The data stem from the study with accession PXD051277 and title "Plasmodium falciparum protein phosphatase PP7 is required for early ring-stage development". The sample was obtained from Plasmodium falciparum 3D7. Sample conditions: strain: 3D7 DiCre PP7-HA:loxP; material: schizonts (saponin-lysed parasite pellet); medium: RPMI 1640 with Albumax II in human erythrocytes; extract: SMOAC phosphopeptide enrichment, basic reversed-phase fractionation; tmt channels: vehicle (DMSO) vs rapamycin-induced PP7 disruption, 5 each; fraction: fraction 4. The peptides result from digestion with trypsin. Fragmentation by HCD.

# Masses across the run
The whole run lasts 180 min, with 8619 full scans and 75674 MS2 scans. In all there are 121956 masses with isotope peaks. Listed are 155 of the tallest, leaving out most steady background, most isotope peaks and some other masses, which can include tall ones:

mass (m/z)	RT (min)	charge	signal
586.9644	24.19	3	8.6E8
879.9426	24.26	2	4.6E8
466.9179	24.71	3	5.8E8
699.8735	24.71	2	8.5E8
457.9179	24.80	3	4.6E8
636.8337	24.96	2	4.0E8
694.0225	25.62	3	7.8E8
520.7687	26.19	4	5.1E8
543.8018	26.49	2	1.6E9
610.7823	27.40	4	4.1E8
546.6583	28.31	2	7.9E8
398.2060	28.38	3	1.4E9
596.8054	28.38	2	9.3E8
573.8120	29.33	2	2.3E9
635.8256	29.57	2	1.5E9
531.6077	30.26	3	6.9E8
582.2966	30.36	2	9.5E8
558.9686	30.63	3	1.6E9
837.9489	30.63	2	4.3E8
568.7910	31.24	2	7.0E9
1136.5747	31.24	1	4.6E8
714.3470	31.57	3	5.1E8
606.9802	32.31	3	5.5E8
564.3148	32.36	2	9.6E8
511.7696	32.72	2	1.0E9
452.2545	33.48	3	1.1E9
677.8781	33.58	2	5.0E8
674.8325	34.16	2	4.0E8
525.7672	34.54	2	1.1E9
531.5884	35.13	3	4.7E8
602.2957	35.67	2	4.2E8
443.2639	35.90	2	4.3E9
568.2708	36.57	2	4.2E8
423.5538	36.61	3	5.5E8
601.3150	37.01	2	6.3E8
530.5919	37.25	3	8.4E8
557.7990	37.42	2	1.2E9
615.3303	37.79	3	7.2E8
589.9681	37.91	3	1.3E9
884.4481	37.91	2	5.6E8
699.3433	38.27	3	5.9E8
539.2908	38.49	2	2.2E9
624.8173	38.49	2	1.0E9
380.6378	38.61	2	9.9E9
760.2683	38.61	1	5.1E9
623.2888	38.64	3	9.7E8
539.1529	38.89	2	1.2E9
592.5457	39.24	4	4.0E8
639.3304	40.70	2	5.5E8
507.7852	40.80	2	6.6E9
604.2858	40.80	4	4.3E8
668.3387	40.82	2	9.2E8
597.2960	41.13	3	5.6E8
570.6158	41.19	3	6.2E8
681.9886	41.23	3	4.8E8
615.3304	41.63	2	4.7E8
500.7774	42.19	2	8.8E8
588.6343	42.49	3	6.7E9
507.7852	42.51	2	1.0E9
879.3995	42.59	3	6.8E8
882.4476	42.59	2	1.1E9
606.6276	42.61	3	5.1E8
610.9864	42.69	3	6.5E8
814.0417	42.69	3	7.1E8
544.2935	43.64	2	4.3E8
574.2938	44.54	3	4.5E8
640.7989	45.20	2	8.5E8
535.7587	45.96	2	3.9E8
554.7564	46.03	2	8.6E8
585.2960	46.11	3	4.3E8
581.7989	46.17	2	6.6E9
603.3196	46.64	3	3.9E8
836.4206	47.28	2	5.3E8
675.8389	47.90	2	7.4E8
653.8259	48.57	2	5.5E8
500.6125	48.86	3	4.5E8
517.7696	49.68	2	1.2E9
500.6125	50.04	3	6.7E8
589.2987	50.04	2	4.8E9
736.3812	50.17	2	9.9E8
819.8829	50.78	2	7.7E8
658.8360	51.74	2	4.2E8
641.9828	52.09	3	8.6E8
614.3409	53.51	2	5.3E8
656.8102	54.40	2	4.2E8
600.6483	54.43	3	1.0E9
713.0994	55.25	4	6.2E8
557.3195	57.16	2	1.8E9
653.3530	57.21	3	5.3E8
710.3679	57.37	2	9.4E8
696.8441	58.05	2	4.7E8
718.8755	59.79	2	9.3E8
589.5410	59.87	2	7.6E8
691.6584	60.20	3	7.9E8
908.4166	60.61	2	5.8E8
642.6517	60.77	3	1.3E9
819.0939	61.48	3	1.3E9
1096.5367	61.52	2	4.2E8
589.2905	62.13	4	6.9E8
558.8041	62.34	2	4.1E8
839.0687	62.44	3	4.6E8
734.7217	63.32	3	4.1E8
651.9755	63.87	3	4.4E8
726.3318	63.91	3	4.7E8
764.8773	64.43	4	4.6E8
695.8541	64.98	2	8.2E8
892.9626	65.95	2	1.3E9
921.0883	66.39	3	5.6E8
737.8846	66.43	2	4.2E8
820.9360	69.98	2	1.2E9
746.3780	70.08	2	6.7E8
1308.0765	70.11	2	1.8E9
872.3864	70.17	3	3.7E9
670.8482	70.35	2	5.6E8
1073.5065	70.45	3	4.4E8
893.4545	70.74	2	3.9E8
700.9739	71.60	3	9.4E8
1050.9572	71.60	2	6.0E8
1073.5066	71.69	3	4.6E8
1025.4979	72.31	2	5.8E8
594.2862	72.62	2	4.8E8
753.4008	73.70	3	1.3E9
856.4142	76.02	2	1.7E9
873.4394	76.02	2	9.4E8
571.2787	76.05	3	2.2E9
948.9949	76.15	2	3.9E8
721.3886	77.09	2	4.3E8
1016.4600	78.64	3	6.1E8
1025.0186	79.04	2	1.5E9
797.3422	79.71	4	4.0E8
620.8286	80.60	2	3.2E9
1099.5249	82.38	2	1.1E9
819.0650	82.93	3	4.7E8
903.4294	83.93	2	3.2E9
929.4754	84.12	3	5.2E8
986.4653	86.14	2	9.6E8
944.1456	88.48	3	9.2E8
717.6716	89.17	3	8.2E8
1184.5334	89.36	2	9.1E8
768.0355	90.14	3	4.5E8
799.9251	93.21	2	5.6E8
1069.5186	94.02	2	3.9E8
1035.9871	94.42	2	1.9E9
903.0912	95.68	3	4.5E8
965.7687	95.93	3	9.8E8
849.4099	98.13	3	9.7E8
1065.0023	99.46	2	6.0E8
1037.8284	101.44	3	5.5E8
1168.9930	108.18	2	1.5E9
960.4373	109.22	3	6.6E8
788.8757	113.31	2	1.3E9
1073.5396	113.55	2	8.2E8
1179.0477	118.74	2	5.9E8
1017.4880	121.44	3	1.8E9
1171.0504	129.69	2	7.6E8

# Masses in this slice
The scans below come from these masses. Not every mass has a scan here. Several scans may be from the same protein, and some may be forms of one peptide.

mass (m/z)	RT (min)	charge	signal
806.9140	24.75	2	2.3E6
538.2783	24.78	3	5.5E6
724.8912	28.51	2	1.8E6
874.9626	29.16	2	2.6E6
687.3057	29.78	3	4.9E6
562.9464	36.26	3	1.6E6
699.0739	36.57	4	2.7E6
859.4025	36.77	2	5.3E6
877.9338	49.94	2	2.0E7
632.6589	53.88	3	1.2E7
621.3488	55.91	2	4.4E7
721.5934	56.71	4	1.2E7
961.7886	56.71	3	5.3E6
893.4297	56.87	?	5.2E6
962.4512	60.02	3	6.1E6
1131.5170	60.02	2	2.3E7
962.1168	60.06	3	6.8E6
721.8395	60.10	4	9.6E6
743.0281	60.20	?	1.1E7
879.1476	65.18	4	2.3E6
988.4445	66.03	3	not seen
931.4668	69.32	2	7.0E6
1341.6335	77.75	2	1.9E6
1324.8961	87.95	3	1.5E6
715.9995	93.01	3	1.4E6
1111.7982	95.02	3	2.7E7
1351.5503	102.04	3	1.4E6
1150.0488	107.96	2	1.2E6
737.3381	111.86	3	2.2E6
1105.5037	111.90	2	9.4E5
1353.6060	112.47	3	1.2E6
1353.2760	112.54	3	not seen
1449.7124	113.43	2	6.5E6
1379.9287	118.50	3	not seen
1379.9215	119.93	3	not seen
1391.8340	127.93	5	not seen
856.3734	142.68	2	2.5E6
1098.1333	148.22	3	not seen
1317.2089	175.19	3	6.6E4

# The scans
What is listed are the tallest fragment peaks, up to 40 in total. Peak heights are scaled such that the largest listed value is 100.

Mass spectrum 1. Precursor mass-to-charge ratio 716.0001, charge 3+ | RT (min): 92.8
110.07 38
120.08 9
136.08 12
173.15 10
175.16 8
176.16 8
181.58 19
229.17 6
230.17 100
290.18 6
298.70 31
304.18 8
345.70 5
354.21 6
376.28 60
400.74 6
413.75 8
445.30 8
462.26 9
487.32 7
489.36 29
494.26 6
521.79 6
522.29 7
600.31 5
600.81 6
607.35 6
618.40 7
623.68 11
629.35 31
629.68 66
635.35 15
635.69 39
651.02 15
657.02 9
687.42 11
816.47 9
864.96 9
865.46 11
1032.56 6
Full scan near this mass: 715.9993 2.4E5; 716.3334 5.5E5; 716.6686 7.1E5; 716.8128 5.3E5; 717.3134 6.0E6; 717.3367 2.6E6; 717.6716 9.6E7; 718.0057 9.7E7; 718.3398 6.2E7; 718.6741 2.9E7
Fragment annotation:
110.07,imm(H)
120.08,imm(F)
230.17,cleaved tag
304.18,b3-NH3++
376.28,y1
487.32,b2
489.36,y2
494.26,b6-H3PO4++
607.35,b3-NH3
618.40,y3
687.42,y4-H3PO4
816.47,y5-H3PO4
Sequence: (+229.16)-TRHM(+15.99)FS(+79.97)FES(+79.97)EIK(+229.16) (prob. 95%)

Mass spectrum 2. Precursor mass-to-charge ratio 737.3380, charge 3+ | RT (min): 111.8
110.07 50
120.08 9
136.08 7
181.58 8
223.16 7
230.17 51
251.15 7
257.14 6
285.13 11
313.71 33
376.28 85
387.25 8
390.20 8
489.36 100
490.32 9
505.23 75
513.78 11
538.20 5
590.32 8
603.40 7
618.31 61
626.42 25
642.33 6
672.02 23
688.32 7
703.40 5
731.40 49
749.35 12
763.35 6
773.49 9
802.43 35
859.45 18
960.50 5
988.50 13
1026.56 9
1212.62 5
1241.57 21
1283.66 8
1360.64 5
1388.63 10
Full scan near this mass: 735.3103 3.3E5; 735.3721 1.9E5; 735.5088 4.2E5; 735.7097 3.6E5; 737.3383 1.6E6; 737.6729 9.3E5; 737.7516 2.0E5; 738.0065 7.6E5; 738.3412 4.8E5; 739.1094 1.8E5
Fragment annotation:
110.07,imm(H)
120.08,imm(F)
223.16,internal HL-CO
230.17,cleaved tag
251.15,internal HL
257.14,internal FH-CO
285.13,internal FH
313.71,y3++
376.28,y1
387.25,y4++
390.20,b1
489.36,y2
505.23,b2
590.32,a3
618.31,b3
626.42,y3
703.40,a4
731.40,b4
773.49,y4
802.43,b5
859.45,b6
960.50,a7
988.50,b7
Sequence: (+229.16)-C(+57.02)DIIAGES(+79.97)S(+79.97)DFHLK(+229.16) (prob. 99%)

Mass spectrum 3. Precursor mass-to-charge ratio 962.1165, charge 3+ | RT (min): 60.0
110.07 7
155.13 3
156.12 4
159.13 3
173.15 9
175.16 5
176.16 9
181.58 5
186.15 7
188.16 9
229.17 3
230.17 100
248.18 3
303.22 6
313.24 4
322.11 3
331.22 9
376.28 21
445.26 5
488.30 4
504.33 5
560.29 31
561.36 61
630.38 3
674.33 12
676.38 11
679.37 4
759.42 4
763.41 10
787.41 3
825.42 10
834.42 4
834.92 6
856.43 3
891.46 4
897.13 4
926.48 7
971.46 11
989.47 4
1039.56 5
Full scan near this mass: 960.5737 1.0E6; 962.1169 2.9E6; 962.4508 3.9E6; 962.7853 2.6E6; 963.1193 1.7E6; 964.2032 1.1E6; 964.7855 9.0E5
Fragment annotation:
110.07,imm(H)
230.17,cleaved tag
303.22,a1
331.22,b1
376.28,y1
445.26,b2
504.33,y2
560.29,b3
561.36,y3
674.33,b4
676.38,y4
759.42,a5
763.41,y5
787.41,b5
834.42,b11-H3PO4++
834.92,b11-H3PO4++ isotope
856.43,b6-H2O
971.46,b7-H2O
989.47,b7
Sequence: (+229.16)-TNDNLSDK(+229.16)S(+79.97)HDIY(+79.97)SN(+0.98)GQK(+229.16) (prob. 90%)

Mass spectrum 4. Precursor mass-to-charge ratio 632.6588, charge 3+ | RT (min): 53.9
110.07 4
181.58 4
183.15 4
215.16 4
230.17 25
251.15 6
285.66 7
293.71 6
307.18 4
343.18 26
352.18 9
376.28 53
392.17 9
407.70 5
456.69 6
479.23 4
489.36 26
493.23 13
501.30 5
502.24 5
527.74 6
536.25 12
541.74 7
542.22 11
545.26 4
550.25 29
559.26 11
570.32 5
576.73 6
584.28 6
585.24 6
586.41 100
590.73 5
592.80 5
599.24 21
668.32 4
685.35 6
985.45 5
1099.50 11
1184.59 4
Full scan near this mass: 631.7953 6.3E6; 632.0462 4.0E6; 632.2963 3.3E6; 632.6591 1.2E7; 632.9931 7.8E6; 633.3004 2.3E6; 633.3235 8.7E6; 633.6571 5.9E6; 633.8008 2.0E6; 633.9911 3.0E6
Fragment annotation:
230.17,cleaved tag
251.15,b2++
285.66,b3-H3PO4++
293.71,y3++
343.18,b4-H3PO4++
376.28,y1
392.17,b4++
407.70,b5-H3PO4++
456.69,b5++
489.36,y2
493.23,b7-H3PO4++
501.30,b2
542.22,b7++
550.25,b8-H3PO4++
570.32,b3-H3PO4
586.41,y3
590.73,b8-NH3++
599.24,b8++
685.35,b4-H3PO4
985.45,b7-H3PO4
1099.50,b8-H3PO4
Sequence: (+229.16)-RDS(+79.97)DEGNNIPLK(+229.16) (prob. 99%)

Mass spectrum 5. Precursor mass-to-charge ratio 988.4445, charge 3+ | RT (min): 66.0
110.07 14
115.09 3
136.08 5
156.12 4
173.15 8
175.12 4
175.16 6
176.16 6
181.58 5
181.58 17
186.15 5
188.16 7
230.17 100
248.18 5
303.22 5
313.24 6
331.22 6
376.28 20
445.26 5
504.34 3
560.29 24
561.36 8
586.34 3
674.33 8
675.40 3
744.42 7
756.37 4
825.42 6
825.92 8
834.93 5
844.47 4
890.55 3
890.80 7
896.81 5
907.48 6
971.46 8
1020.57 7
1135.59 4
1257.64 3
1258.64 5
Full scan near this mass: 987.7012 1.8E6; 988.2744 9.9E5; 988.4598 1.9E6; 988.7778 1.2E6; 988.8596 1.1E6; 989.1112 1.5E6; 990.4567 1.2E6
Compared with scan 3, this peptide measures about 78.98 Da heavier. Recurring here: scan 3's b1, b2, b3, b4, y1, y2 and y3.
Fragment annotation:
110.07,imm(H)
136.08,imm(Y)
230.17,cleaved tag
303.22,a1
331.22,b1
376.28,y1
445.26,b2
504.34,y2
560.29,b3
561.36,y3
674.33,b4
675.40,y4
744.42,y5-H3PO4
907.48,y6-H3PO4
971.46,b7-H3PO4
1020.57,y7-H3PO4
1135.59,y8-H3PO4
Sequence: (+229.16)-TNDNLS(+79.97)DK(+229.16)S(+79.97)HDIYS(+79.97)NGQK(+229.16) (prob. 99%)

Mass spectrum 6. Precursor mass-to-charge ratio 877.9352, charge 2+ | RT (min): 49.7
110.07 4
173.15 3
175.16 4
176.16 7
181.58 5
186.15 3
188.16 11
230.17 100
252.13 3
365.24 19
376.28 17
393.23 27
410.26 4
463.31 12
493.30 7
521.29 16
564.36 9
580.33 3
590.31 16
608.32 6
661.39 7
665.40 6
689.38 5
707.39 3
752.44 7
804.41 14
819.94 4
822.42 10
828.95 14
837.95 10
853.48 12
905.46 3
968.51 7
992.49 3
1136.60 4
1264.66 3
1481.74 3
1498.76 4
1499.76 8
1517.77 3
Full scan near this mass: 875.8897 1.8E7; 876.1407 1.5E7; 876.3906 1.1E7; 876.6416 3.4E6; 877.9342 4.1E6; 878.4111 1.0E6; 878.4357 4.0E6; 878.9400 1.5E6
Fragment annotation:
230.17,cleaved tag
365.24,a1
376.28,y1
393.23,b1
463.31,y2
493.30,a2
521.29,b2
564.36,y3
590.31,b3-H3PO4
665.40,y4
689.38,b4-H3PO4
752.44,y5
804.41,b5-H3PO4
828.95,precursor-H3PO4++
853.48,y6
905.46,b6-H3PO4
968.51,y7
992.49,b7-H3PO4
1136.60,y9-H3PO4
1264.66,y10-H3PO4
Sequence: (+229.16)-YQS(+79.97)VDTSTTSK(+229.16) (prob. 95%)

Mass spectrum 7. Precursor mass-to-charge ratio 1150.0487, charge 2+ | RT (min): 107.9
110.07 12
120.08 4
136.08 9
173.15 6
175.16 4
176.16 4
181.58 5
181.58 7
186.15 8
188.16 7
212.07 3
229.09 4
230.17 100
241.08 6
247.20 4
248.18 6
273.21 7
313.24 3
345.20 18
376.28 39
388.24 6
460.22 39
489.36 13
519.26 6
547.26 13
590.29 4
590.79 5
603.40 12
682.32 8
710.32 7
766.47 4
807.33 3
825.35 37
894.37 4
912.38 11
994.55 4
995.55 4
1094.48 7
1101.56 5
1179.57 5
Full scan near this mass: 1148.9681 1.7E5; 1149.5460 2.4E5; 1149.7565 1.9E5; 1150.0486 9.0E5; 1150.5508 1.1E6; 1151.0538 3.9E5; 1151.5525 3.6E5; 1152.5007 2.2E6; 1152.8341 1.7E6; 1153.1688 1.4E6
Fragment annotation:
136.08,imm(Y)
229.09,internal NN
230.17,cleaved tag
345.20,b1
376.28,y1
460.22,b2
489.36,y2
519.26,a3
547.26,b3
603.40,y3
682.32,a4
710.32,b4
766.47,y4
807.33,b5-H2O
825.35,b5
894.37,b6-H2O
912.38,b6
994.55,y6
995.55,y6 isotope
1094.48,b8-H3PO4
Sequence: (+229.16)-DDSYDSLS(+79.97)INNYNLK(+229.16) (prob. 90%); alternatively (+229.16)-DDSYDS(+79.97)LSINNYNLK(+229.16) (prob. 5%)
Too few site-determining ions to place the modification firmly.

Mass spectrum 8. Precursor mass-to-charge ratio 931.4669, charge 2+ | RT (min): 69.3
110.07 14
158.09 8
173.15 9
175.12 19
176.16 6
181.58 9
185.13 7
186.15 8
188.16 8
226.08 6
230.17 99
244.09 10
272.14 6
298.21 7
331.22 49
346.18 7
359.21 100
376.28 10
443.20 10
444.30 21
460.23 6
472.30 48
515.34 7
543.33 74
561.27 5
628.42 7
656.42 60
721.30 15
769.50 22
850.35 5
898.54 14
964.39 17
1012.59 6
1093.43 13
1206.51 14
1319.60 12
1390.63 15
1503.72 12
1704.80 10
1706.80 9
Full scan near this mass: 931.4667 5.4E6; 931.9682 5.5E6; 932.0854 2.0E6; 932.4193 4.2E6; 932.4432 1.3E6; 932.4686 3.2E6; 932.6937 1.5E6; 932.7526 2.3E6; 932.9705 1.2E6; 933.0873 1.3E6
Fragment annotation:
158.09,y1-NH3
175.12,y1
185.13,internal IA
226.08,internal EN-H2O
230.17,cleaved tag
244.09,internal EN
272.14,y2-NH3
298.21,internal IAL
331.22,a1
346.18,y3
359.21,b1
443.20,y4-NH3
444.30,a2
460.23,y4
472.30,b2
515.34,a3
543.33,b3
561.27,y5
628.42,a4
656.42,b4
721.30,y6
769.50,b5
850.35,y7
898.54,b6
964.39,y8
1012.59,b7
1093.43,y9
1206.51,y10
1319.60,y11
1390.63,y12
1503.72,y13
Sequence: (+229.16)-EIALIENEC(+57.02)TNGNR (prob. 99%)

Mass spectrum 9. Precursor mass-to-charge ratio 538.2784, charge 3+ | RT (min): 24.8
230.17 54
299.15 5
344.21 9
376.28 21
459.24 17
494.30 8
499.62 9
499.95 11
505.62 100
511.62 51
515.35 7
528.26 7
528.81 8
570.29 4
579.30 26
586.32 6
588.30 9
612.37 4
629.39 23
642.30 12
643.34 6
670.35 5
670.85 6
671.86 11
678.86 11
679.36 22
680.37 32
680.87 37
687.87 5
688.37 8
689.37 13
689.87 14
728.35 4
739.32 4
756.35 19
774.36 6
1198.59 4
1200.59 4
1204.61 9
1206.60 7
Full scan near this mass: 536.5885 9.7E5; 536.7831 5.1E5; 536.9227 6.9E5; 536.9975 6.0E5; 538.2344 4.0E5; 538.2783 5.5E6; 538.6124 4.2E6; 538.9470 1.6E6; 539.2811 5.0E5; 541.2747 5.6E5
Fragment annotation:
230.17,cleaved tag
344.21,b1
376.28,y1
459.24,b2
494.30,y6++
505.62,precursor-H3PO4+++
515.35,y2-NH3
528.26,b3-H3PO4
528.81,y7-H3PO4++
570.29,b8-H3PO4++
586.32,y8-H3PO4++
629.39,y3-NH3
642.30,b4-H3PO4
756.35,b5-H3PO4
Sequence: (+229.16)-NDS(+79.97)NNINRK(+229.16) (prob. 99%)

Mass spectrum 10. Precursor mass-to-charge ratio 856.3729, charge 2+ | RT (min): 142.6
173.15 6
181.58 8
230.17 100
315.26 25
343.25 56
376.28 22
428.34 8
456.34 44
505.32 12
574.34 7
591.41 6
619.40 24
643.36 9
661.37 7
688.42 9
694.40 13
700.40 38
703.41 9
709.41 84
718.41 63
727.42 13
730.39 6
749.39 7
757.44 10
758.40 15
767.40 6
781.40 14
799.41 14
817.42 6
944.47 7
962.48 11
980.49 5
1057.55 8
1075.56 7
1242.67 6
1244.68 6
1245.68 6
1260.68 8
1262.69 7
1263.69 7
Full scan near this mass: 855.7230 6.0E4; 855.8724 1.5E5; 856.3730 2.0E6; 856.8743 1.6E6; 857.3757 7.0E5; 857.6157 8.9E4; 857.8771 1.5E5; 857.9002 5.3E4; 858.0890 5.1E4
Fragment annotation:
230.17,cleaved tag
315.26,a1
343.25,b1
376.28,y1
428.34,a2
456.34,b2
505.32,y2
574.34,y3-H3PO4
591.41,a3
619.40,b3
661.37,y4-H3PO4
688.42,b4-H3PO4
Sequence: (+229.16)-LLYS(+79.97)S(+79.97)SS(+79.97)EK(+229.16) (prob. 75%); alternatively (+229.16)-LLYS(+79.97)S(+79.97)S(+79.97)SEK(+229.16) (prob. 15%)
Too few site-determining ions to place the modification firmly.

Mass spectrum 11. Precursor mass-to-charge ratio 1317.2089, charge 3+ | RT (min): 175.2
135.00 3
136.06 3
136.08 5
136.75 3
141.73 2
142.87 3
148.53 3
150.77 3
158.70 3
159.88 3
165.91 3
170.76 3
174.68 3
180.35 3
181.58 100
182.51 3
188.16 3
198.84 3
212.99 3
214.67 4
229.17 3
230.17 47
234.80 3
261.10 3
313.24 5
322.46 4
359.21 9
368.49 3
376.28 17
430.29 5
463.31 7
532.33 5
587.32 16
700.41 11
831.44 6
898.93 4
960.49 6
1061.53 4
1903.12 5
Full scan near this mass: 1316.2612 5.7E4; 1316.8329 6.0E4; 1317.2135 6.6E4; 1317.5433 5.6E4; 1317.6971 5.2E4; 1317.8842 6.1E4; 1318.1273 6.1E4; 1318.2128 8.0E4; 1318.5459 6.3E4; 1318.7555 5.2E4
Fragment annotation: no assignments
Sequence: unidentified

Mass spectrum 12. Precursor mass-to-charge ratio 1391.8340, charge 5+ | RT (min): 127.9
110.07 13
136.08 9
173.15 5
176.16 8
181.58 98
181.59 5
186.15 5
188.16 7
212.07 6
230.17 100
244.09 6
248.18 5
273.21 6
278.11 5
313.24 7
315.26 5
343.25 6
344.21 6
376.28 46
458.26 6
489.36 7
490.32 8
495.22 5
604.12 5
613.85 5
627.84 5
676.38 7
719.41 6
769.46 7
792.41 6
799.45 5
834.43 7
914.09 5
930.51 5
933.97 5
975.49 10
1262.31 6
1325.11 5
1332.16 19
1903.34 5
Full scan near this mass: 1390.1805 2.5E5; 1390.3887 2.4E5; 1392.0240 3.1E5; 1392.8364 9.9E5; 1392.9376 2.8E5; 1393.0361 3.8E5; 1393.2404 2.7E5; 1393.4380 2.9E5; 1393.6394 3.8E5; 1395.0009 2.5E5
Fragment annotation: no assignments
Sequence: not identified

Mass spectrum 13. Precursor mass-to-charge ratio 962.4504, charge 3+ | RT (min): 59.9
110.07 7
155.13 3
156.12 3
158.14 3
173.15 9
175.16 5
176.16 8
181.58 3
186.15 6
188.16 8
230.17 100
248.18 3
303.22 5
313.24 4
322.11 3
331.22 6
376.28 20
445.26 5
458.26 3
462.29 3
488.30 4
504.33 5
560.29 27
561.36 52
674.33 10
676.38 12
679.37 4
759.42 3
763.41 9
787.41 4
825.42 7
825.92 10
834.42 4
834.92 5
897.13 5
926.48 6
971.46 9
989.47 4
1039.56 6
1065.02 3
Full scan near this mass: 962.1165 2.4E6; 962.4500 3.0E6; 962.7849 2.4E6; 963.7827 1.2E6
Fragment annotation:
110.07,imm(H)
230.17,cleaved tag
303.22,a1
331.22,b1
376.28,y1
445.26,b2
504.33,y2
560.29,b3
561.36,y3
674.33,b4
676.38,y4
759.42,a5
787.41,b5
834.42,b11-H2O++
834.92,b11-NH3++
971.46,b7-H2O
989.47,b7
Sequence: (+229.16)-TNDNLSDK(+229.16)SHDIY(+79.97)S(+79.97)N(+0.98)GQK(+229.16) at M+1 (prob. 85%)

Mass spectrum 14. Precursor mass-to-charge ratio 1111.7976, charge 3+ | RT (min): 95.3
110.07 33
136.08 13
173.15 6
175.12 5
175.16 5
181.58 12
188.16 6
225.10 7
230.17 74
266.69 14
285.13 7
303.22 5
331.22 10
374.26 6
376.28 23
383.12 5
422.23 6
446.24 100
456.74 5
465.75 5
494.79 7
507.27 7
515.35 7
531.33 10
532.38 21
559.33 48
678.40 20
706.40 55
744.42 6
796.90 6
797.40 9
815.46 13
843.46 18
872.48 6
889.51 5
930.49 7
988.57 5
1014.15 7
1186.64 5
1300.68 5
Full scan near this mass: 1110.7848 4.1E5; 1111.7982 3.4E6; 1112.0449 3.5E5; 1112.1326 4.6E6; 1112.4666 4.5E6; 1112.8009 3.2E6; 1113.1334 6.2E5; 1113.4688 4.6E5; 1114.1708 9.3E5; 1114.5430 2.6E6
Fragment annotation: no assignments
Sequence: not identified

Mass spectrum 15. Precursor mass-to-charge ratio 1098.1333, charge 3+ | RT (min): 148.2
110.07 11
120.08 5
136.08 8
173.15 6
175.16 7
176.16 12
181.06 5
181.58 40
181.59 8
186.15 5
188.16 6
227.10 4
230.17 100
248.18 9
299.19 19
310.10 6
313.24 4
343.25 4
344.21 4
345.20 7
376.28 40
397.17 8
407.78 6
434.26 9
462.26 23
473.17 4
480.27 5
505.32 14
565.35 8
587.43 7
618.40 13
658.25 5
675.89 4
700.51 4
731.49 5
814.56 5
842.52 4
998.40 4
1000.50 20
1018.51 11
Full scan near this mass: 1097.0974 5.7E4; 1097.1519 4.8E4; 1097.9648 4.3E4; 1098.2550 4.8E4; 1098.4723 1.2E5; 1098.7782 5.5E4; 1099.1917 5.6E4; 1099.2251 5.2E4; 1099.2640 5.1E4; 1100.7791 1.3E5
Fragment annotation:
230.17,cleaved tag
376.28,y1
407.78,b3++
505.32,y2
565.35,b6++
587.43,b1
618.40,y3
700.51,b2
731.49,y4
814.56,b3
842.52,y5-H2O
Sequence: (+229.16)-K(+229.16)INLSDS(+79.97)S(+79.97)T(+79.97)DS(+79.97)EDM(+15.99)DEIIEK(+229.16) (prob. 45%); alternatively (+229.16)-K(+229.16)INLS(+79.97)DS(+79.97)S(+79.97)TDS(+79.97)EDM(+15.99)DEIIEK(+229.16) (prob. 10%); alternatively (+229.16)-K(+229.16)INLS(+79.97)DS(+79.97)S(+79.97)T(+79.97)DSEDM(+15.99)DEIIEK(+229.16) (prob. 10%); alternatively (+229.16)-K(+229.16)INLS(+79.97)DS(+79.97)ST(+79.97)DS(+79.97)EDM(+15.99)DEIIEK(+229.16) (prob. 10%)
Too few site-determining ions to place the modification firmly.

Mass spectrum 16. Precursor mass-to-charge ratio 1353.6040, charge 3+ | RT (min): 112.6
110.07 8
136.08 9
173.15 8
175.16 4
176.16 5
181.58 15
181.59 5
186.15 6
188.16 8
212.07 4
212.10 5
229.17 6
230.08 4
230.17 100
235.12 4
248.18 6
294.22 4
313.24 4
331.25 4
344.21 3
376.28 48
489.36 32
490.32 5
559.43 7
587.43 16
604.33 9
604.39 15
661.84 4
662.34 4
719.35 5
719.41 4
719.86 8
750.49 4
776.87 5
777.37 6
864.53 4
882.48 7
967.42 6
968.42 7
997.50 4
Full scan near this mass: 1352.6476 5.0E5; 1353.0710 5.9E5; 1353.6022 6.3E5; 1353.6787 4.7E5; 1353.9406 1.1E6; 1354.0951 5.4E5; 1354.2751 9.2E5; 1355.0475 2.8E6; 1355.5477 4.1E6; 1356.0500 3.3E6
Fragment annotation:
136.08,imm(Y)
230.08,internal ND
230.17,cleaved tag
294.22,b1++
376.28,y1
489.36,y2
559.43,a1
587.43,b1
604.33,b6++
604.39,y3
661.84,b7++
662.34,b7++ isotope
719.35,b8++
719.41,y4
719.86,b8++ isotope
750.49,b2
776.87,b9++
777.37,b9++ isotope
864.53,b3
882.48,y5
997.50,y6
Sequence: (+229.16)-K(+229.16)YNNNDDDDNNNISDDS(+79.97)DLLNNDYDDIK(+229.16) at M+1 (prob. 40%); alternatively (+229.16)-K(+229.16)YNNNDDDDNNNIS(+79.97)DDSDLLNNDYDDIK(+229.16) at M+1 (prob. 30%); alternatively (+229.16)-K(+229.16)YNNNDDDDNNNIS(+79.97)DDSDLLNN(+0.98)DYDDIK(+229.16) (prob. 5%)

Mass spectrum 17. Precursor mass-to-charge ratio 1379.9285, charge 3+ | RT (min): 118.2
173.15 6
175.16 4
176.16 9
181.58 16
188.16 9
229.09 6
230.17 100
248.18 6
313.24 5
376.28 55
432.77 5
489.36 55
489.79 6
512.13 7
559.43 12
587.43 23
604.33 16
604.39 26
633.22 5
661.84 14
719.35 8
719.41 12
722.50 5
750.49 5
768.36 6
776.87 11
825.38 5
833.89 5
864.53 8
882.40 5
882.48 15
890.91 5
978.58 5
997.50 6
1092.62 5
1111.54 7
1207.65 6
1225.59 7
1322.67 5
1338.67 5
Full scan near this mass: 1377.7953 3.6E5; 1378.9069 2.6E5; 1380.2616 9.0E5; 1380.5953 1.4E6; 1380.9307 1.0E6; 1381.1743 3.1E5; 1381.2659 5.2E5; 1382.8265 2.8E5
Fragment annotation:
229.09,internal NN
230.17,cleaved tag
376.28,y1
432.77,b3++
489.36,y2
489.79,b4++
559.43,a1
587.43,b1
604.33,b6++
604.39,y3
661.84,b7++
719.35,b8++
719.41,y4
722.50,a2
750.49,b2
768.36,b9-NH3++
776.87,b9++
825.38,b10-NH3++
833.89,b10++
864.53,b3
882.40,b11-NH3++
882.48,y5
890.91,b11++
978.58,b4
997.50,y6
1092.62,b5
1111.54,y7
1207.65,b6
1225.59,y8
1322.67,b7
1338.67,y9
Sequence: (+229.16)-K(+229.16)YNNNDDDDNNNIS(+79.97)DDS(+79.97)DLLNNDYDDIK(+229.16) (prob. 99%)

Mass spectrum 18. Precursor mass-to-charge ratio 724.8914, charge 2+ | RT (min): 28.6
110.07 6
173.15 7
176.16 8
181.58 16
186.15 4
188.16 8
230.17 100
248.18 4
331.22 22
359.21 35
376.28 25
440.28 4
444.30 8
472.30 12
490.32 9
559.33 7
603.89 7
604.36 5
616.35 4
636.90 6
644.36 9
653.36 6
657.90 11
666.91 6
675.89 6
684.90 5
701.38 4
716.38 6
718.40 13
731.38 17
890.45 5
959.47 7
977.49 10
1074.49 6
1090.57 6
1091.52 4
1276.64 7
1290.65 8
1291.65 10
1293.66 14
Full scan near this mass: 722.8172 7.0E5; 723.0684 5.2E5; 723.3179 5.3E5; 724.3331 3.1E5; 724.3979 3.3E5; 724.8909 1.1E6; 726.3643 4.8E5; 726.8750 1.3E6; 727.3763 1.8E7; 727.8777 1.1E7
Fragment annotation:
230.17,cleaved tag
331.22,a1
359.21,b1
376.28,y1
444.30,a2
472.30,b2
490.32,y2
559.33,b3
604.36,y3
616.35,b4
701.38,y4-NH3
716.38,precursor-NH3++
718.40,y4
731.38,b5
890.45,y6
959.47,b7
977.49,y7
1090.57,y8
Sequence: (+229.16)-EISGDNNNK(+229.16) (prob. 99%)

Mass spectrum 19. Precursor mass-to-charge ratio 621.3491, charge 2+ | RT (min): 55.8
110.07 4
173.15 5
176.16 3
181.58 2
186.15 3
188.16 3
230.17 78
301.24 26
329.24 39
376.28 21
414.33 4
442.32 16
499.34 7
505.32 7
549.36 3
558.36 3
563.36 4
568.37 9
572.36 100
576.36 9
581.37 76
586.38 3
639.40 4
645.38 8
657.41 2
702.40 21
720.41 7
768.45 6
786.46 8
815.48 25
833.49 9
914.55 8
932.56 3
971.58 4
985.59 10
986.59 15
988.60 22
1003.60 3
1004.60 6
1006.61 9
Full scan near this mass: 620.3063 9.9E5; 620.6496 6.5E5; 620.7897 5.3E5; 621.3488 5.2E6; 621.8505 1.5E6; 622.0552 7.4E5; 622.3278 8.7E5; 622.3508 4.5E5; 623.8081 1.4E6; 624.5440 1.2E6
Fragment annotation:
230.17,cleaved tag
301.24,a1
329.24,b1
376.28,y1
414.33,a2
442.32,b2
499.34,b3
505.32,y2
568.37,b4-H3PO4
572.36,precursor-H3PO4++
576.36,y3
639.40,b5-H3PO4
645.38,y4-H3PO4
702.40,y5-H3PO4
768.45,b6-H3PO4
815.48,y6-H3PO4
Sequence: (+229.16)-VIGS(+79.97)AEK(+229.16) (prob. 99%)

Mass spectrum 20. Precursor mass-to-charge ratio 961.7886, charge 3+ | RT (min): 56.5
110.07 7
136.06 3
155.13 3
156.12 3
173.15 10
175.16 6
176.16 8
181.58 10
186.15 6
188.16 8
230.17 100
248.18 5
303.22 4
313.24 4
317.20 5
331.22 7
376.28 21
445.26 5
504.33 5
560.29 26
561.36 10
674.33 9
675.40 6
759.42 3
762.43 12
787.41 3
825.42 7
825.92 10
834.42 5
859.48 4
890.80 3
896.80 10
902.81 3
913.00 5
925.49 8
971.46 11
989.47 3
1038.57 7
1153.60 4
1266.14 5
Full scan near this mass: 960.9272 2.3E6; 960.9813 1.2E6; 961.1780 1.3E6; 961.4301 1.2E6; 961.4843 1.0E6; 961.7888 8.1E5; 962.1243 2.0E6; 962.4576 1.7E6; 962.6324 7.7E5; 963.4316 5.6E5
Relative to scan 5, the neutral mass is about 79.97 Da lighter. The peaks in common include that scan's b1, b2, b3, b4, y1, y2, y3 and y4.
Fragment annotation:
110.07,imm(H)
230.17,cleaved tag
303.22,a1
331.22,b1
376.28,y1
445.26,b2
504.33,y2
560.29,b3
561.36,y3
674.33,b4
675.40,y4
759.42,a5
762.43,y5
787.41,b5
925.49,y6
971.46,b7-H3PO4
1038.57,y7
1153.60,y8
Sequence: (+229.16)-TNDNLS(+79.97)DK(+229.16)S(+79.97)HDIYSNGQK(+229.16) (prob. 95%)

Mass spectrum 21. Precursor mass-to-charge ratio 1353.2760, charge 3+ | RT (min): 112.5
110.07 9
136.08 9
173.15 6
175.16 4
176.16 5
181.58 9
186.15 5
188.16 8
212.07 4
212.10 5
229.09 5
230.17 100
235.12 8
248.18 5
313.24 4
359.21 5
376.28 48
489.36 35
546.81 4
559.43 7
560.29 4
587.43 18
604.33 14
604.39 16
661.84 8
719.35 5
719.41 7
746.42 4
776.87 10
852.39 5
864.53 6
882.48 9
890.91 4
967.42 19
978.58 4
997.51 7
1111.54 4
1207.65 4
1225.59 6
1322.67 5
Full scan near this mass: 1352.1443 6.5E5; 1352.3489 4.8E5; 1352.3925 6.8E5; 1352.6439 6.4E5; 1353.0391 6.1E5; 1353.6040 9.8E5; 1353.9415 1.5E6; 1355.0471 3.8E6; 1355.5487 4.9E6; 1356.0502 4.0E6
Relative to scan 17, the neutral mass is about 79.96 Da lighter. Shared peaks include that scan's y1, y2, y3, y4, y5, y6, y7 and y8.
Fragment annotation:
136.08,imm(Y)
229.09,internal NN
230.17,cleaved tag
376.28,y1
489.36,y2
546.81,b5++
559.43,a1
587.43,b1
604.33,b6++
604.39,y3
661.84,b7++
719.35,b8++
719.41,y4
776.87,b9++
864.53,b3
882.48,y5
890.91,b11++
978.58,b4
997.51,y6
1111.54,y7
1207.65,b6
1225.59,y8
1322.67,b7
Sequence: (+229.16)-K(+229.16)YNNNDDDDNNNISDDS(+79.97)DLLNNDYDDIK(+229.16) (prob. 55%); alternatively (+229.16)-K(+229.16)YNNNDDDDNNNIS(+79.97)DDSDLLNNDYDDIK(+229.16) (prob. 45%)
Too few site-determining ions to place the modification firmly.

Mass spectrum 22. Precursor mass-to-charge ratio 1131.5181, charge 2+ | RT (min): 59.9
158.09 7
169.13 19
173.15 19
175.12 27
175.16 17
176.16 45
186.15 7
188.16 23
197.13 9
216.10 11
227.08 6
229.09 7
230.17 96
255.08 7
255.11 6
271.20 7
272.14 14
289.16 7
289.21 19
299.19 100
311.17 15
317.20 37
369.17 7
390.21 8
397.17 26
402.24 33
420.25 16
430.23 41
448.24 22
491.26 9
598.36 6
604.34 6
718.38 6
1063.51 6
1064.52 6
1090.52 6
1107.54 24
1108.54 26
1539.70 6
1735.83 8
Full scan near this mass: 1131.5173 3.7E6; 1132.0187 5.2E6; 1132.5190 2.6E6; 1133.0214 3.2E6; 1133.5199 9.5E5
Fragment annotation:
158.09,y1-NH3
175.12,y1
230.17,cleaved tag
272.14,y2-NH3
289.16,y2
311.17,internal PVN
369.17,a1
390.21,y3
397.17,b1
430.23,b2-H3PO4
491.26,y4
604.34,y5
718.38,y6
1107.54,y10
1108.54,y10 isotope
Sequence: (+229.16)-S(+79.97)MPVNTTDSSTNNITTNR (prob. 80%); alternatively (+229.16)-SMPVNT(+79.97)TDSSTNNITTNR (prob. 15%)
Too few site-determining ions to place the modification firmly.

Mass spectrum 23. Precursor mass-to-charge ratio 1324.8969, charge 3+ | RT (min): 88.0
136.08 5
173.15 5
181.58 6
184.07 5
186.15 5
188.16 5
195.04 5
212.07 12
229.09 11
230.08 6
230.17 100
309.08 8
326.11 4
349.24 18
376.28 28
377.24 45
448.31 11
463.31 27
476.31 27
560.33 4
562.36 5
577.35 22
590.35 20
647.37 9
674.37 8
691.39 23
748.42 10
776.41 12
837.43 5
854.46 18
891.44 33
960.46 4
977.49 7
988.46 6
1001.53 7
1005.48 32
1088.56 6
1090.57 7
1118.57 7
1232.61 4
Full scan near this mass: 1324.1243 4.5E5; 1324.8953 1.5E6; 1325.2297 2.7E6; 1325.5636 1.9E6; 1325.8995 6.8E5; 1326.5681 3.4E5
Fragment annotation:
136.08,imm(Y)
229.09,internal NN
230.08,internal DN
230.17,cleaved tag
349.24,a1
376.28,y1
377.24,b1
448.31,a2
463.31,y2
476.31,b2
560.33,y3-NH3
562.36,a3
577.35,y3
590.35,b3
647.37,b4
674.37,y4-NH3
691.39,y4
748.42,a5
776.41,b5
837.43,y5-NH3
854.46,y5
891.44,b6
977.49,a7
988.46,b7-NH3
1001.53,y6
1005.48,b7
1088.56,y7
1090.57,a8
1118.57,b8
1232.61,b9
Sequence: (+229.16)-FVNGEDNINNNNNNDNNNDS(+79.97)DNNSFYNNSK(+229.16) (prob. 95%)

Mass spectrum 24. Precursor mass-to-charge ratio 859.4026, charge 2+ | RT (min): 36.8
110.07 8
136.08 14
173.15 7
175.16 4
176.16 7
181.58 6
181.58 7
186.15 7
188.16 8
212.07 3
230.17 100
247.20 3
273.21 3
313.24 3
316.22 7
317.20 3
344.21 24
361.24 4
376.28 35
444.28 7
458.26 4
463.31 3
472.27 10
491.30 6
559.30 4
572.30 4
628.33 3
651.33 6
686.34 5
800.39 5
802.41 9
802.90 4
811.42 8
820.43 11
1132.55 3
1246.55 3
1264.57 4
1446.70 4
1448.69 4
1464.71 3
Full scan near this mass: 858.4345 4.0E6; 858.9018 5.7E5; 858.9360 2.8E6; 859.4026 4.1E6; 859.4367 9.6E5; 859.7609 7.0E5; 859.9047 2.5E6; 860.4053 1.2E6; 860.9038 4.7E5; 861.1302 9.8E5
Fragment annotation:
230.17,cleaved tag
316.22,a1
344.21,b1
376.28,y1
444.28,a2
472.27,b2
491.30,y2
559.30,b3
628.33,b4-H3PO4
651.33,y3
Sequence: (+229.16)-NQSS(+79.97)NNIC(+57.02)DK(+229.16) (prob. 95%)

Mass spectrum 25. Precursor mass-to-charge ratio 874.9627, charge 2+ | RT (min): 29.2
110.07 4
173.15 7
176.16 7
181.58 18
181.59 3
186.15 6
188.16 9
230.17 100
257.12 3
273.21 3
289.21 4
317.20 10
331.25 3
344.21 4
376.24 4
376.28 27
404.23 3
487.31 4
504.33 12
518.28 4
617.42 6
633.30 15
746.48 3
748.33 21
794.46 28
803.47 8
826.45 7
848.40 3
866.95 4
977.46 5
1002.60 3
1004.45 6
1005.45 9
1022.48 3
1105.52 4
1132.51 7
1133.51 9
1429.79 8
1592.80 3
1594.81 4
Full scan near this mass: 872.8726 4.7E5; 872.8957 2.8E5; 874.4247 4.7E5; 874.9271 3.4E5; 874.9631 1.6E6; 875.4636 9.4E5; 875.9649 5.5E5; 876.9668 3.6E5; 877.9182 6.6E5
Fragment annotation:
230.17,cleaved tag
289.21,a1
317.20,b1
376.24,a2
376.28,y1
404.23,b2
487.31,y2-NH3
504.33,y2
518.28,b3
617.42,y3
633.30,b4
748.33,b5
1004.45,b7
1132.51,b8
Sequence: (+229.16)-SSNDDQQQIQK(+229.16) (prob. 99%)

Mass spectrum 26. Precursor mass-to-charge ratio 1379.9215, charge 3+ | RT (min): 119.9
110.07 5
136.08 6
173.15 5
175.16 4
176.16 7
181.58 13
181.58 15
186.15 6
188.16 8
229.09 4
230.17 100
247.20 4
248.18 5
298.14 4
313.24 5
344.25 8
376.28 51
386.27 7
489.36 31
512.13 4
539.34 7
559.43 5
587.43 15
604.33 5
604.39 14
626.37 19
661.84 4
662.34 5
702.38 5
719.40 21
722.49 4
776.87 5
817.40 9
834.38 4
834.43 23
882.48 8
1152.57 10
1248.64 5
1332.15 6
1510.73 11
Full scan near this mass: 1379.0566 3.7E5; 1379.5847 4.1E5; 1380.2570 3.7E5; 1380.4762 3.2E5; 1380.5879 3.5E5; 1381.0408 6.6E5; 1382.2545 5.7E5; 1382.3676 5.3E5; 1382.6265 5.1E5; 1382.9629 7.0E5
Same precursor as scan 17, but 2 min later. Shared peaks include scan 17's b1, b6++, b7++, b9++, y1, y2, y3 and y5.
Fragment annotation:
136.08,imm(Y)
230.17,cleaved tag
376.28,y1
489.36,y2
559.43,a1
587.43,b1
604.33,b6++
604.39,y3
661.84,b7++
662.34,b7++ isotope
722.49,a2
776.87,b9++
882.48,y5
Sequence: (+229.16)-K(+229.16)YNNNDDDDNNNIS(+79.97)DDS(+79.97)DLLNNDYDDIK(+229.16) (prob. 85%)

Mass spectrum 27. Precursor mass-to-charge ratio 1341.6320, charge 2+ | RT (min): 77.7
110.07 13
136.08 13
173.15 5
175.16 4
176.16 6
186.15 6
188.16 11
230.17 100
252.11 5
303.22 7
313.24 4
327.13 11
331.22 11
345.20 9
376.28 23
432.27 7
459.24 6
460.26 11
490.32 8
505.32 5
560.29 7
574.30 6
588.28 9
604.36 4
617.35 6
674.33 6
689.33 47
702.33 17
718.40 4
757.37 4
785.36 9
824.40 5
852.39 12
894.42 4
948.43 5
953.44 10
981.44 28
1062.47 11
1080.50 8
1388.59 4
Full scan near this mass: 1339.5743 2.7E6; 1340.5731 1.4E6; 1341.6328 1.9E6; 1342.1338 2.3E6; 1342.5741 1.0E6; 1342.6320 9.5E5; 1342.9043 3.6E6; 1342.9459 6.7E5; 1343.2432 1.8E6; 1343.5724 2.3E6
Fragment annotation:
136.08,imm(Y)
230.17,cleaved tag
303.22,a1
331.22,b1
376.28,y1
432.27,a2
460.26,b2
490.32,y2
574.30,b3
604.36,y3
689.33,b4
718.40,y4
824.40,a5
852.39,b5
953.44,a6
981.44,b6
1080.50,b7
Sequence: (+229.16)-TENDYEVVNYDEYTNNNK(+229.16) (prob. 99%)

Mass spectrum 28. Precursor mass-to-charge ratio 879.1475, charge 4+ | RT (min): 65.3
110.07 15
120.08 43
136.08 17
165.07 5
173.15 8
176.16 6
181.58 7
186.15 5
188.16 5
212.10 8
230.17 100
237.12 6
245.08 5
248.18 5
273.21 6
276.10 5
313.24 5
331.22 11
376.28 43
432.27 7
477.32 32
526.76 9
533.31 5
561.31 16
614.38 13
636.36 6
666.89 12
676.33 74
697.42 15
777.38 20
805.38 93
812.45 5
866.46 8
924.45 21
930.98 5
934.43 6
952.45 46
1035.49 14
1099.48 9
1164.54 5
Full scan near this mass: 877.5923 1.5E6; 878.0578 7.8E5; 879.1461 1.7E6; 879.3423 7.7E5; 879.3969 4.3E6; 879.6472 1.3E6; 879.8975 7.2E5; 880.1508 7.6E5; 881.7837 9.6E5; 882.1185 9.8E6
Fragment annotation:
110.07,imm(H)
120.08,imm(F)
136.08,imm(Y)
230.17,cleaved tag
245.08,internal ED
276.10,internal M(+15.99)Q
331.22,b1
376.28,y1
432.27,b2
477.32,y2
533.31,a3
561.31,b3
614.38,y3
636.36,internal DK(+229.16)Y
676.33,b4
697.42,y4-CH4SO
777.38,a5
805.38,b5
812.45,y5-CH4SO
924.45,a6
934.43,b6-H2O
952.45,b6
1035.49,b7-CH4SO
1099.48,b7
Sequence: (+229.16)-TTEDEFM(+15.99)QTYENS(+79.97)TDK(+229.16)YDM(+15.99)HTK(+229.16) (prob. 25%); alternatively (+229.16)-TTEDEFM(+15.99)QT(+79.97)YENSTDK(+229.16)YDM(+15.99)HTK(+229.16) (prob. 20%); alternatively (+229.16)-TTEDEFM(+15.99)QTYENST(+79.97)DK(+229.16)YDM(+15.99)HTK(+229.16) (prob. 15%); alternatively (+229.16)-TTEDEFM(+15.99)QTYENSTDK(+229.16)Y(+79.97)DM(+15.99)HTK(+229.16) (prob. 10%)
Too few site-determining ions to place the modification firmly.

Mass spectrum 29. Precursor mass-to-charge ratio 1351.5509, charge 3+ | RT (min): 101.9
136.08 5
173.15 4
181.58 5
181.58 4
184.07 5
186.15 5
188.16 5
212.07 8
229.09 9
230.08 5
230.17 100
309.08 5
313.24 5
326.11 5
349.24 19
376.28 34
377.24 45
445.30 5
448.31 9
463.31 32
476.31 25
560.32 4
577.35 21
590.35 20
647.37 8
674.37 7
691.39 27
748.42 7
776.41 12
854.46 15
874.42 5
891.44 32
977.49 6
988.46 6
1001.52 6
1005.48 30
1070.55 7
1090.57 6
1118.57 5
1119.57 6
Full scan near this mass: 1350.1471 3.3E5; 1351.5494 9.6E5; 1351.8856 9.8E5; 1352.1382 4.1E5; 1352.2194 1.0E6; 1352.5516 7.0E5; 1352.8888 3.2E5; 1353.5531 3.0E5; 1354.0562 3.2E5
Compared with scan 23, the neutral mass is about 79.96 Da heavier. The peaks in common include that scan's b7, b8, y1, y2, y3, y4, y5 and y6.
Fragment annotation:
136.08,imm(Y)
229.09,internal NN
230.08,internal DN
230.17,cleaved tag
349.24,a1
376.28,y1
377.24,b1
445.30,y2-H2O
448.31,a2
463.31,y2
476.31,b2
560.32,y3-NH3
577.35,y3
590.35,b3
647.37,b4
674.37,y4-NH3
691.39,y4
748.42,a5
776.41,b5
854.46,y5
874.42,b6-NH3
891.44,b6
977.49,a7
988.46,b7-NH3
1001.52,y6
1005.48,b7
1070.55,y7-H3PO4
1090.57,a8
1118.57,b8
1119.57,b8 isotope
Sequence: (+229.16)-FVNGEDNINNNNNNDNNNDS(+79.97)DNNS(+79.97)FYNNSK(+229.16) (prob. 99%)

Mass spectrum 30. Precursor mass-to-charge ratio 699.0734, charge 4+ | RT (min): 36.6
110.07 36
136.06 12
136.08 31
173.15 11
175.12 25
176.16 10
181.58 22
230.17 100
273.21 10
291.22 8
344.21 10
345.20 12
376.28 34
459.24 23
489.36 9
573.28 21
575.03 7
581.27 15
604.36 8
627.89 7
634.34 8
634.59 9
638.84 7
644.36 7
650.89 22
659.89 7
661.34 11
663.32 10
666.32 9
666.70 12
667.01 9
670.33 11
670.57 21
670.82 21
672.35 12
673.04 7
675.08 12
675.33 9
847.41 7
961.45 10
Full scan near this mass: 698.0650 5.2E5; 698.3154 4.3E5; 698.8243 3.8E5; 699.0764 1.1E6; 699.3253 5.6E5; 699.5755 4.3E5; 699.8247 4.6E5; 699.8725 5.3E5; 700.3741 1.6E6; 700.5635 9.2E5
Fragment annotation: no assignments
Sequence: not identified

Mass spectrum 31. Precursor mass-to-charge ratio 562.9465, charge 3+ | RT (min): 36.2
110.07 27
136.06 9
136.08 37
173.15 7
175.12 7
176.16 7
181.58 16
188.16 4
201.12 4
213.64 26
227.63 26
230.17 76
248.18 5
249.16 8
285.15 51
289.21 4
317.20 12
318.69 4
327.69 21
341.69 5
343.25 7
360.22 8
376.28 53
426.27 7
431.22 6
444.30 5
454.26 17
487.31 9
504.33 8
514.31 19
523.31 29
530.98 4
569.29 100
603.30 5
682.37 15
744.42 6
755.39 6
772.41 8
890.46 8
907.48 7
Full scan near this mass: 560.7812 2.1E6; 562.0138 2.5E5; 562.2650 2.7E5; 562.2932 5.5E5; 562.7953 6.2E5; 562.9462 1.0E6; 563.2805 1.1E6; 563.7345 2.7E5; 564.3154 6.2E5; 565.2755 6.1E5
Fragment annotation:
110.07,imm(H)
136.08,imm(Y)
227.63,b2++
230.17,cleaved tag
285.15,b3++
289.21,a1
317.20,b1
341.69,b4++
376.28,y1
426.27,a2
454.26,b2
487.31,y2-NH3
504.33,y2
569.29,b3
682.37,b4
744.42,y5-H3PO4
907.48,y6-H3PO4
Sequence: (+229.16)-SHDIYS(+79.97)NGQK(+229.16) (prob. 98%)

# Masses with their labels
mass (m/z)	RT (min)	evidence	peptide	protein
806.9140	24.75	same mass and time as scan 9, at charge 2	(+229.16)-NDS(+79.97)NNINRK(+229.16)	Uncharacterized protein (C0H4X4)
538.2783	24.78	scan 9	(+229.16)-NDS(+79.97)NNINRK(+229.16)	Uncharacterized protein (C0H4X4)
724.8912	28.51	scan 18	(+229.16)-EISGDNNNK(+229.16)	Condensin complex subunit 1, putative (C6S3H2)
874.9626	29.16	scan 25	(+229.16)-SSNDDQQQIQK(+229.16)	Eukaryotic translation initiation factor 3 subunit E (Q8I3I5)
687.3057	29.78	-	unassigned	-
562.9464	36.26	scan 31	(+229.16)-SHDIYS(+79.97)NGQK(+229.16)	Uncharacterized protein (Q8IIL3)
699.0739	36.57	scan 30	unassigned	-
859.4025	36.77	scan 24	(+229.16)-NQSS(+79.97)NNIC(+57.02)DK(+229.16)	Uncharacterized protein (Q8IIL3)
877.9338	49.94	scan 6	(+229.16)-YQS(+79.97)VDTSTTSK(+229.16)	Uncharacterized protein (Q8I5P3)
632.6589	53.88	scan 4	(+229.16)-RDS(+79.97)DEGNNIPLK(+229.16)	Condensin complex subunit 1, putative (C6S3H2)
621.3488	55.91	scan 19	(+229.16)-VIGS(+79.97)AEK(+229.16)	Condensin complex subunit 1, putative (C6S3H2)
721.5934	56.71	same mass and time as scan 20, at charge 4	(+229.16)-TNDNLS(+79.97)DK(+229.16)S(+79.97)HDIYSNGQK(+229.16)	Uncharacterized protein (Q8IIL3)
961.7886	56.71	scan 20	(+229.16)-TNDNLS(+79.97)DK(+229.16)S(+79.97)HDIYSNGQK(+229.16)	Uncharacterized protein (Q8IIL3)
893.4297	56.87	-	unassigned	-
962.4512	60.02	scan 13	(+229.16)-TNDNLSDK(+229.16)SHDIY(+79.97)S(+79.97)N(+0.98)GQK(+229.16) at M+1	Uncharacterized protein (Q8IIL3)
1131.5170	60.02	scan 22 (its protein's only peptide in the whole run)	(+229.16)-S(+79.97)MPVNTTDSSTNNITTNR (site uncertain)	RING-type E3 ubiquitin transferase (C0H4Y0) (rests on one peptide)
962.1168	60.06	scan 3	(+229.16)-TNDNLSDK(+229.16)S(+79.97)HDIY(+79.97)SN(+0.98)GQK(+229.16)	Uncharacterized protein (Q8IIL3)
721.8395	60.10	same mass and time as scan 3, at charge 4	(+229.16)-TNDNLSDK(+229.16)S(+79.97)HDIY(+79.97)SN(+0.98)GQK(+229.16)	Uncharacterized protein (Q8IIL3)
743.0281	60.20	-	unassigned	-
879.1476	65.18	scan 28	(+229.16)-TTEDEFM(+15.99)QTYENS(+79.97)TDK(+229.16)YDM(+15.99)HTK(+229.16) (only a guess)	Uncharacterized protein (C0H4X4), if the peptide is right
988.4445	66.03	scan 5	(+229.16)-TNDNLS(+79.97)DK(+229.16)S(+79.97)HDIYS(+79.97)NGQK(+229.16)	Uncharacterized protein (Q8IIL3)
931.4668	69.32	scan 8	(+229.16)-EIALIENEC(+57.02)TNGNR	Eukaryotic translation initiation factor 3 subunit E (Q8I3I5)
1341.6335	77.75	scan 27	(+229.16)-TENDYEVVNYDEYTNNNK(+229.16)	Uncharacterized protein (Q8I5P3)
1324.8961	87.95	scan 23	(+229.16)-FVNGEDNINNNNNNDNNNDS(+79.97)DNNSFYNNSK(+229.16)	Condensin complex subunit 1, putative (C6S3H2)
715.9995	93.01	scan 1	(+229.16)-TRHM(+15.99)FS(+79.97)FES(+79.97)EIK(+229.16)	Condensin complex subunit 1, putative (C6S3H2)
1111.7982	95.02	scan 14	unassigned	-
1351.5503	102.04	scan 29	(+229.16)-FVNGEDNINNNNNNDNNNDS(+79.97)DNNS(+79.97)FYNNSK(+229.16)	Condensin complex subunit 1, putative (C6S3H2)
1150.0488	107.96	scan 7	(+229.16)-DDSYDSLS(+79.97)INNYNLK(+229.16) (site uncertain)	Uncharacterized protein (Q8IIL3)
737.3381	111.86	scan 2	(+229.16)-C(+57.02)DIIAGES(+79.97)S(+79.97)DFHLK(+229.16)	Condensin complex subunit 1, putative (C6S3H2)
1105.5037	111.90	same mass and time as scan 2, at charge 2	(+229.16)-C(+57.02)DIIAGES(+79.97)S(+79.97)DFHLK(+229.16)	Condensin complex subunit 1, putative (C6S3H2)
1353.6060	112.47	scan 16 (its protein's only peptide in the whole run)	(+229.16)-K(+229.16)YNNNDDDDNNNISDDS(+79.97)DLLNNDYDDIK(+229.16) at M+1 (only a guess)	AATF leucine zipper-containing domain-containing protein (Q8I618), if the peptide is right (rests on one peptide)
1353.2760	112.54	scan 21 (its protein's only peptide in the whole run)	(+229.16)-K(+229.16)YNNNDDDDNNNISDDS(+79.97)DLLNNDYDDIK(+229.16) (site uncertain)	AATF leucine zipper-containing domain-containing protein (Q8I618) (rests on one peptide)
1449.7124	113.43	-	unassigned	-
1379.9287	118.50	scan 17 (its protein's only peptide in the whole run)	(+229.16)-K(+229.16)YNNNDDDDNNNIS(+79.97)DDS(+79.97)DLLNNDYDDIK(+229.16)	AATF leucine zipper-containing domain-containing protein (Q8I618) (rests on one peptide)
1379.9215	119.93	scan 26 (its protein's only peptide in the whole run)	(+229.16)-K(+229.16)YNNNDDDDNNNIS(+79.97)DDS(+79.97)DLLNNDYDDIK(+229.16)	AATF leucine zipper-containing domain-containing protein (Q8I618) (rests on one peptide)
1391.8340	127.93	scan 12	unassigned	-
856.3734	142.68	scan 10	(+229.16)-LLYS(+79.97)S(+79.97)SS(+79.97)EK(+229.16) (site uncertain)	Uncharacterized protein (Q8IIL3)
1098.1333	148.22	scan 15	(+229.16)-K(+229.16)INLSDS(+79.97)S(+79.97)T(+79.97)DS(+79.97)EDM(+15.99)DEIIEK(+229.16) (only a guess)	Condensin complex subunit 1, putative (C6S3H2), if the peptide is right
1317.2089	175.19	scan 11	unassigned	-

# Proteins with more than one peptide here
- Scans 1, 2, 4, 18, 19, 23 and 29: 6 peptides of Condensin complex subunit 1, putative (PF3D7_1403100, C6S3H2). These scans cover residues 227-238, 318-324, 973-986, 1259-1288, 1350-1358 and 1929-1940 of its 1955 residues. Scan 15 may belong here too.
- Scans 3, 5, 7, 10, 13, 20, 24 and 31: 5 peptides of Uncharacterized protein (PF3D7_1114900, Q8IIL3). These scans cover residues 35-43, 97-106, 349-366 and 1728-1742 of its 2480 residues.
- Scans 6 and 27: 2 peptides of Uncharacterized protein (PF3D7_1216400, Q8I5P3). These scans cover residues 65-82 and 330-340 of its 921 residues.
- Scans 8 and 25: 2 peptides of Eukaryotic translation initiation factor 3 subunit E (PF3D7_0528200, Q8I3I5). These scans cover residues 54-67 and 471-481 of its 517 residues.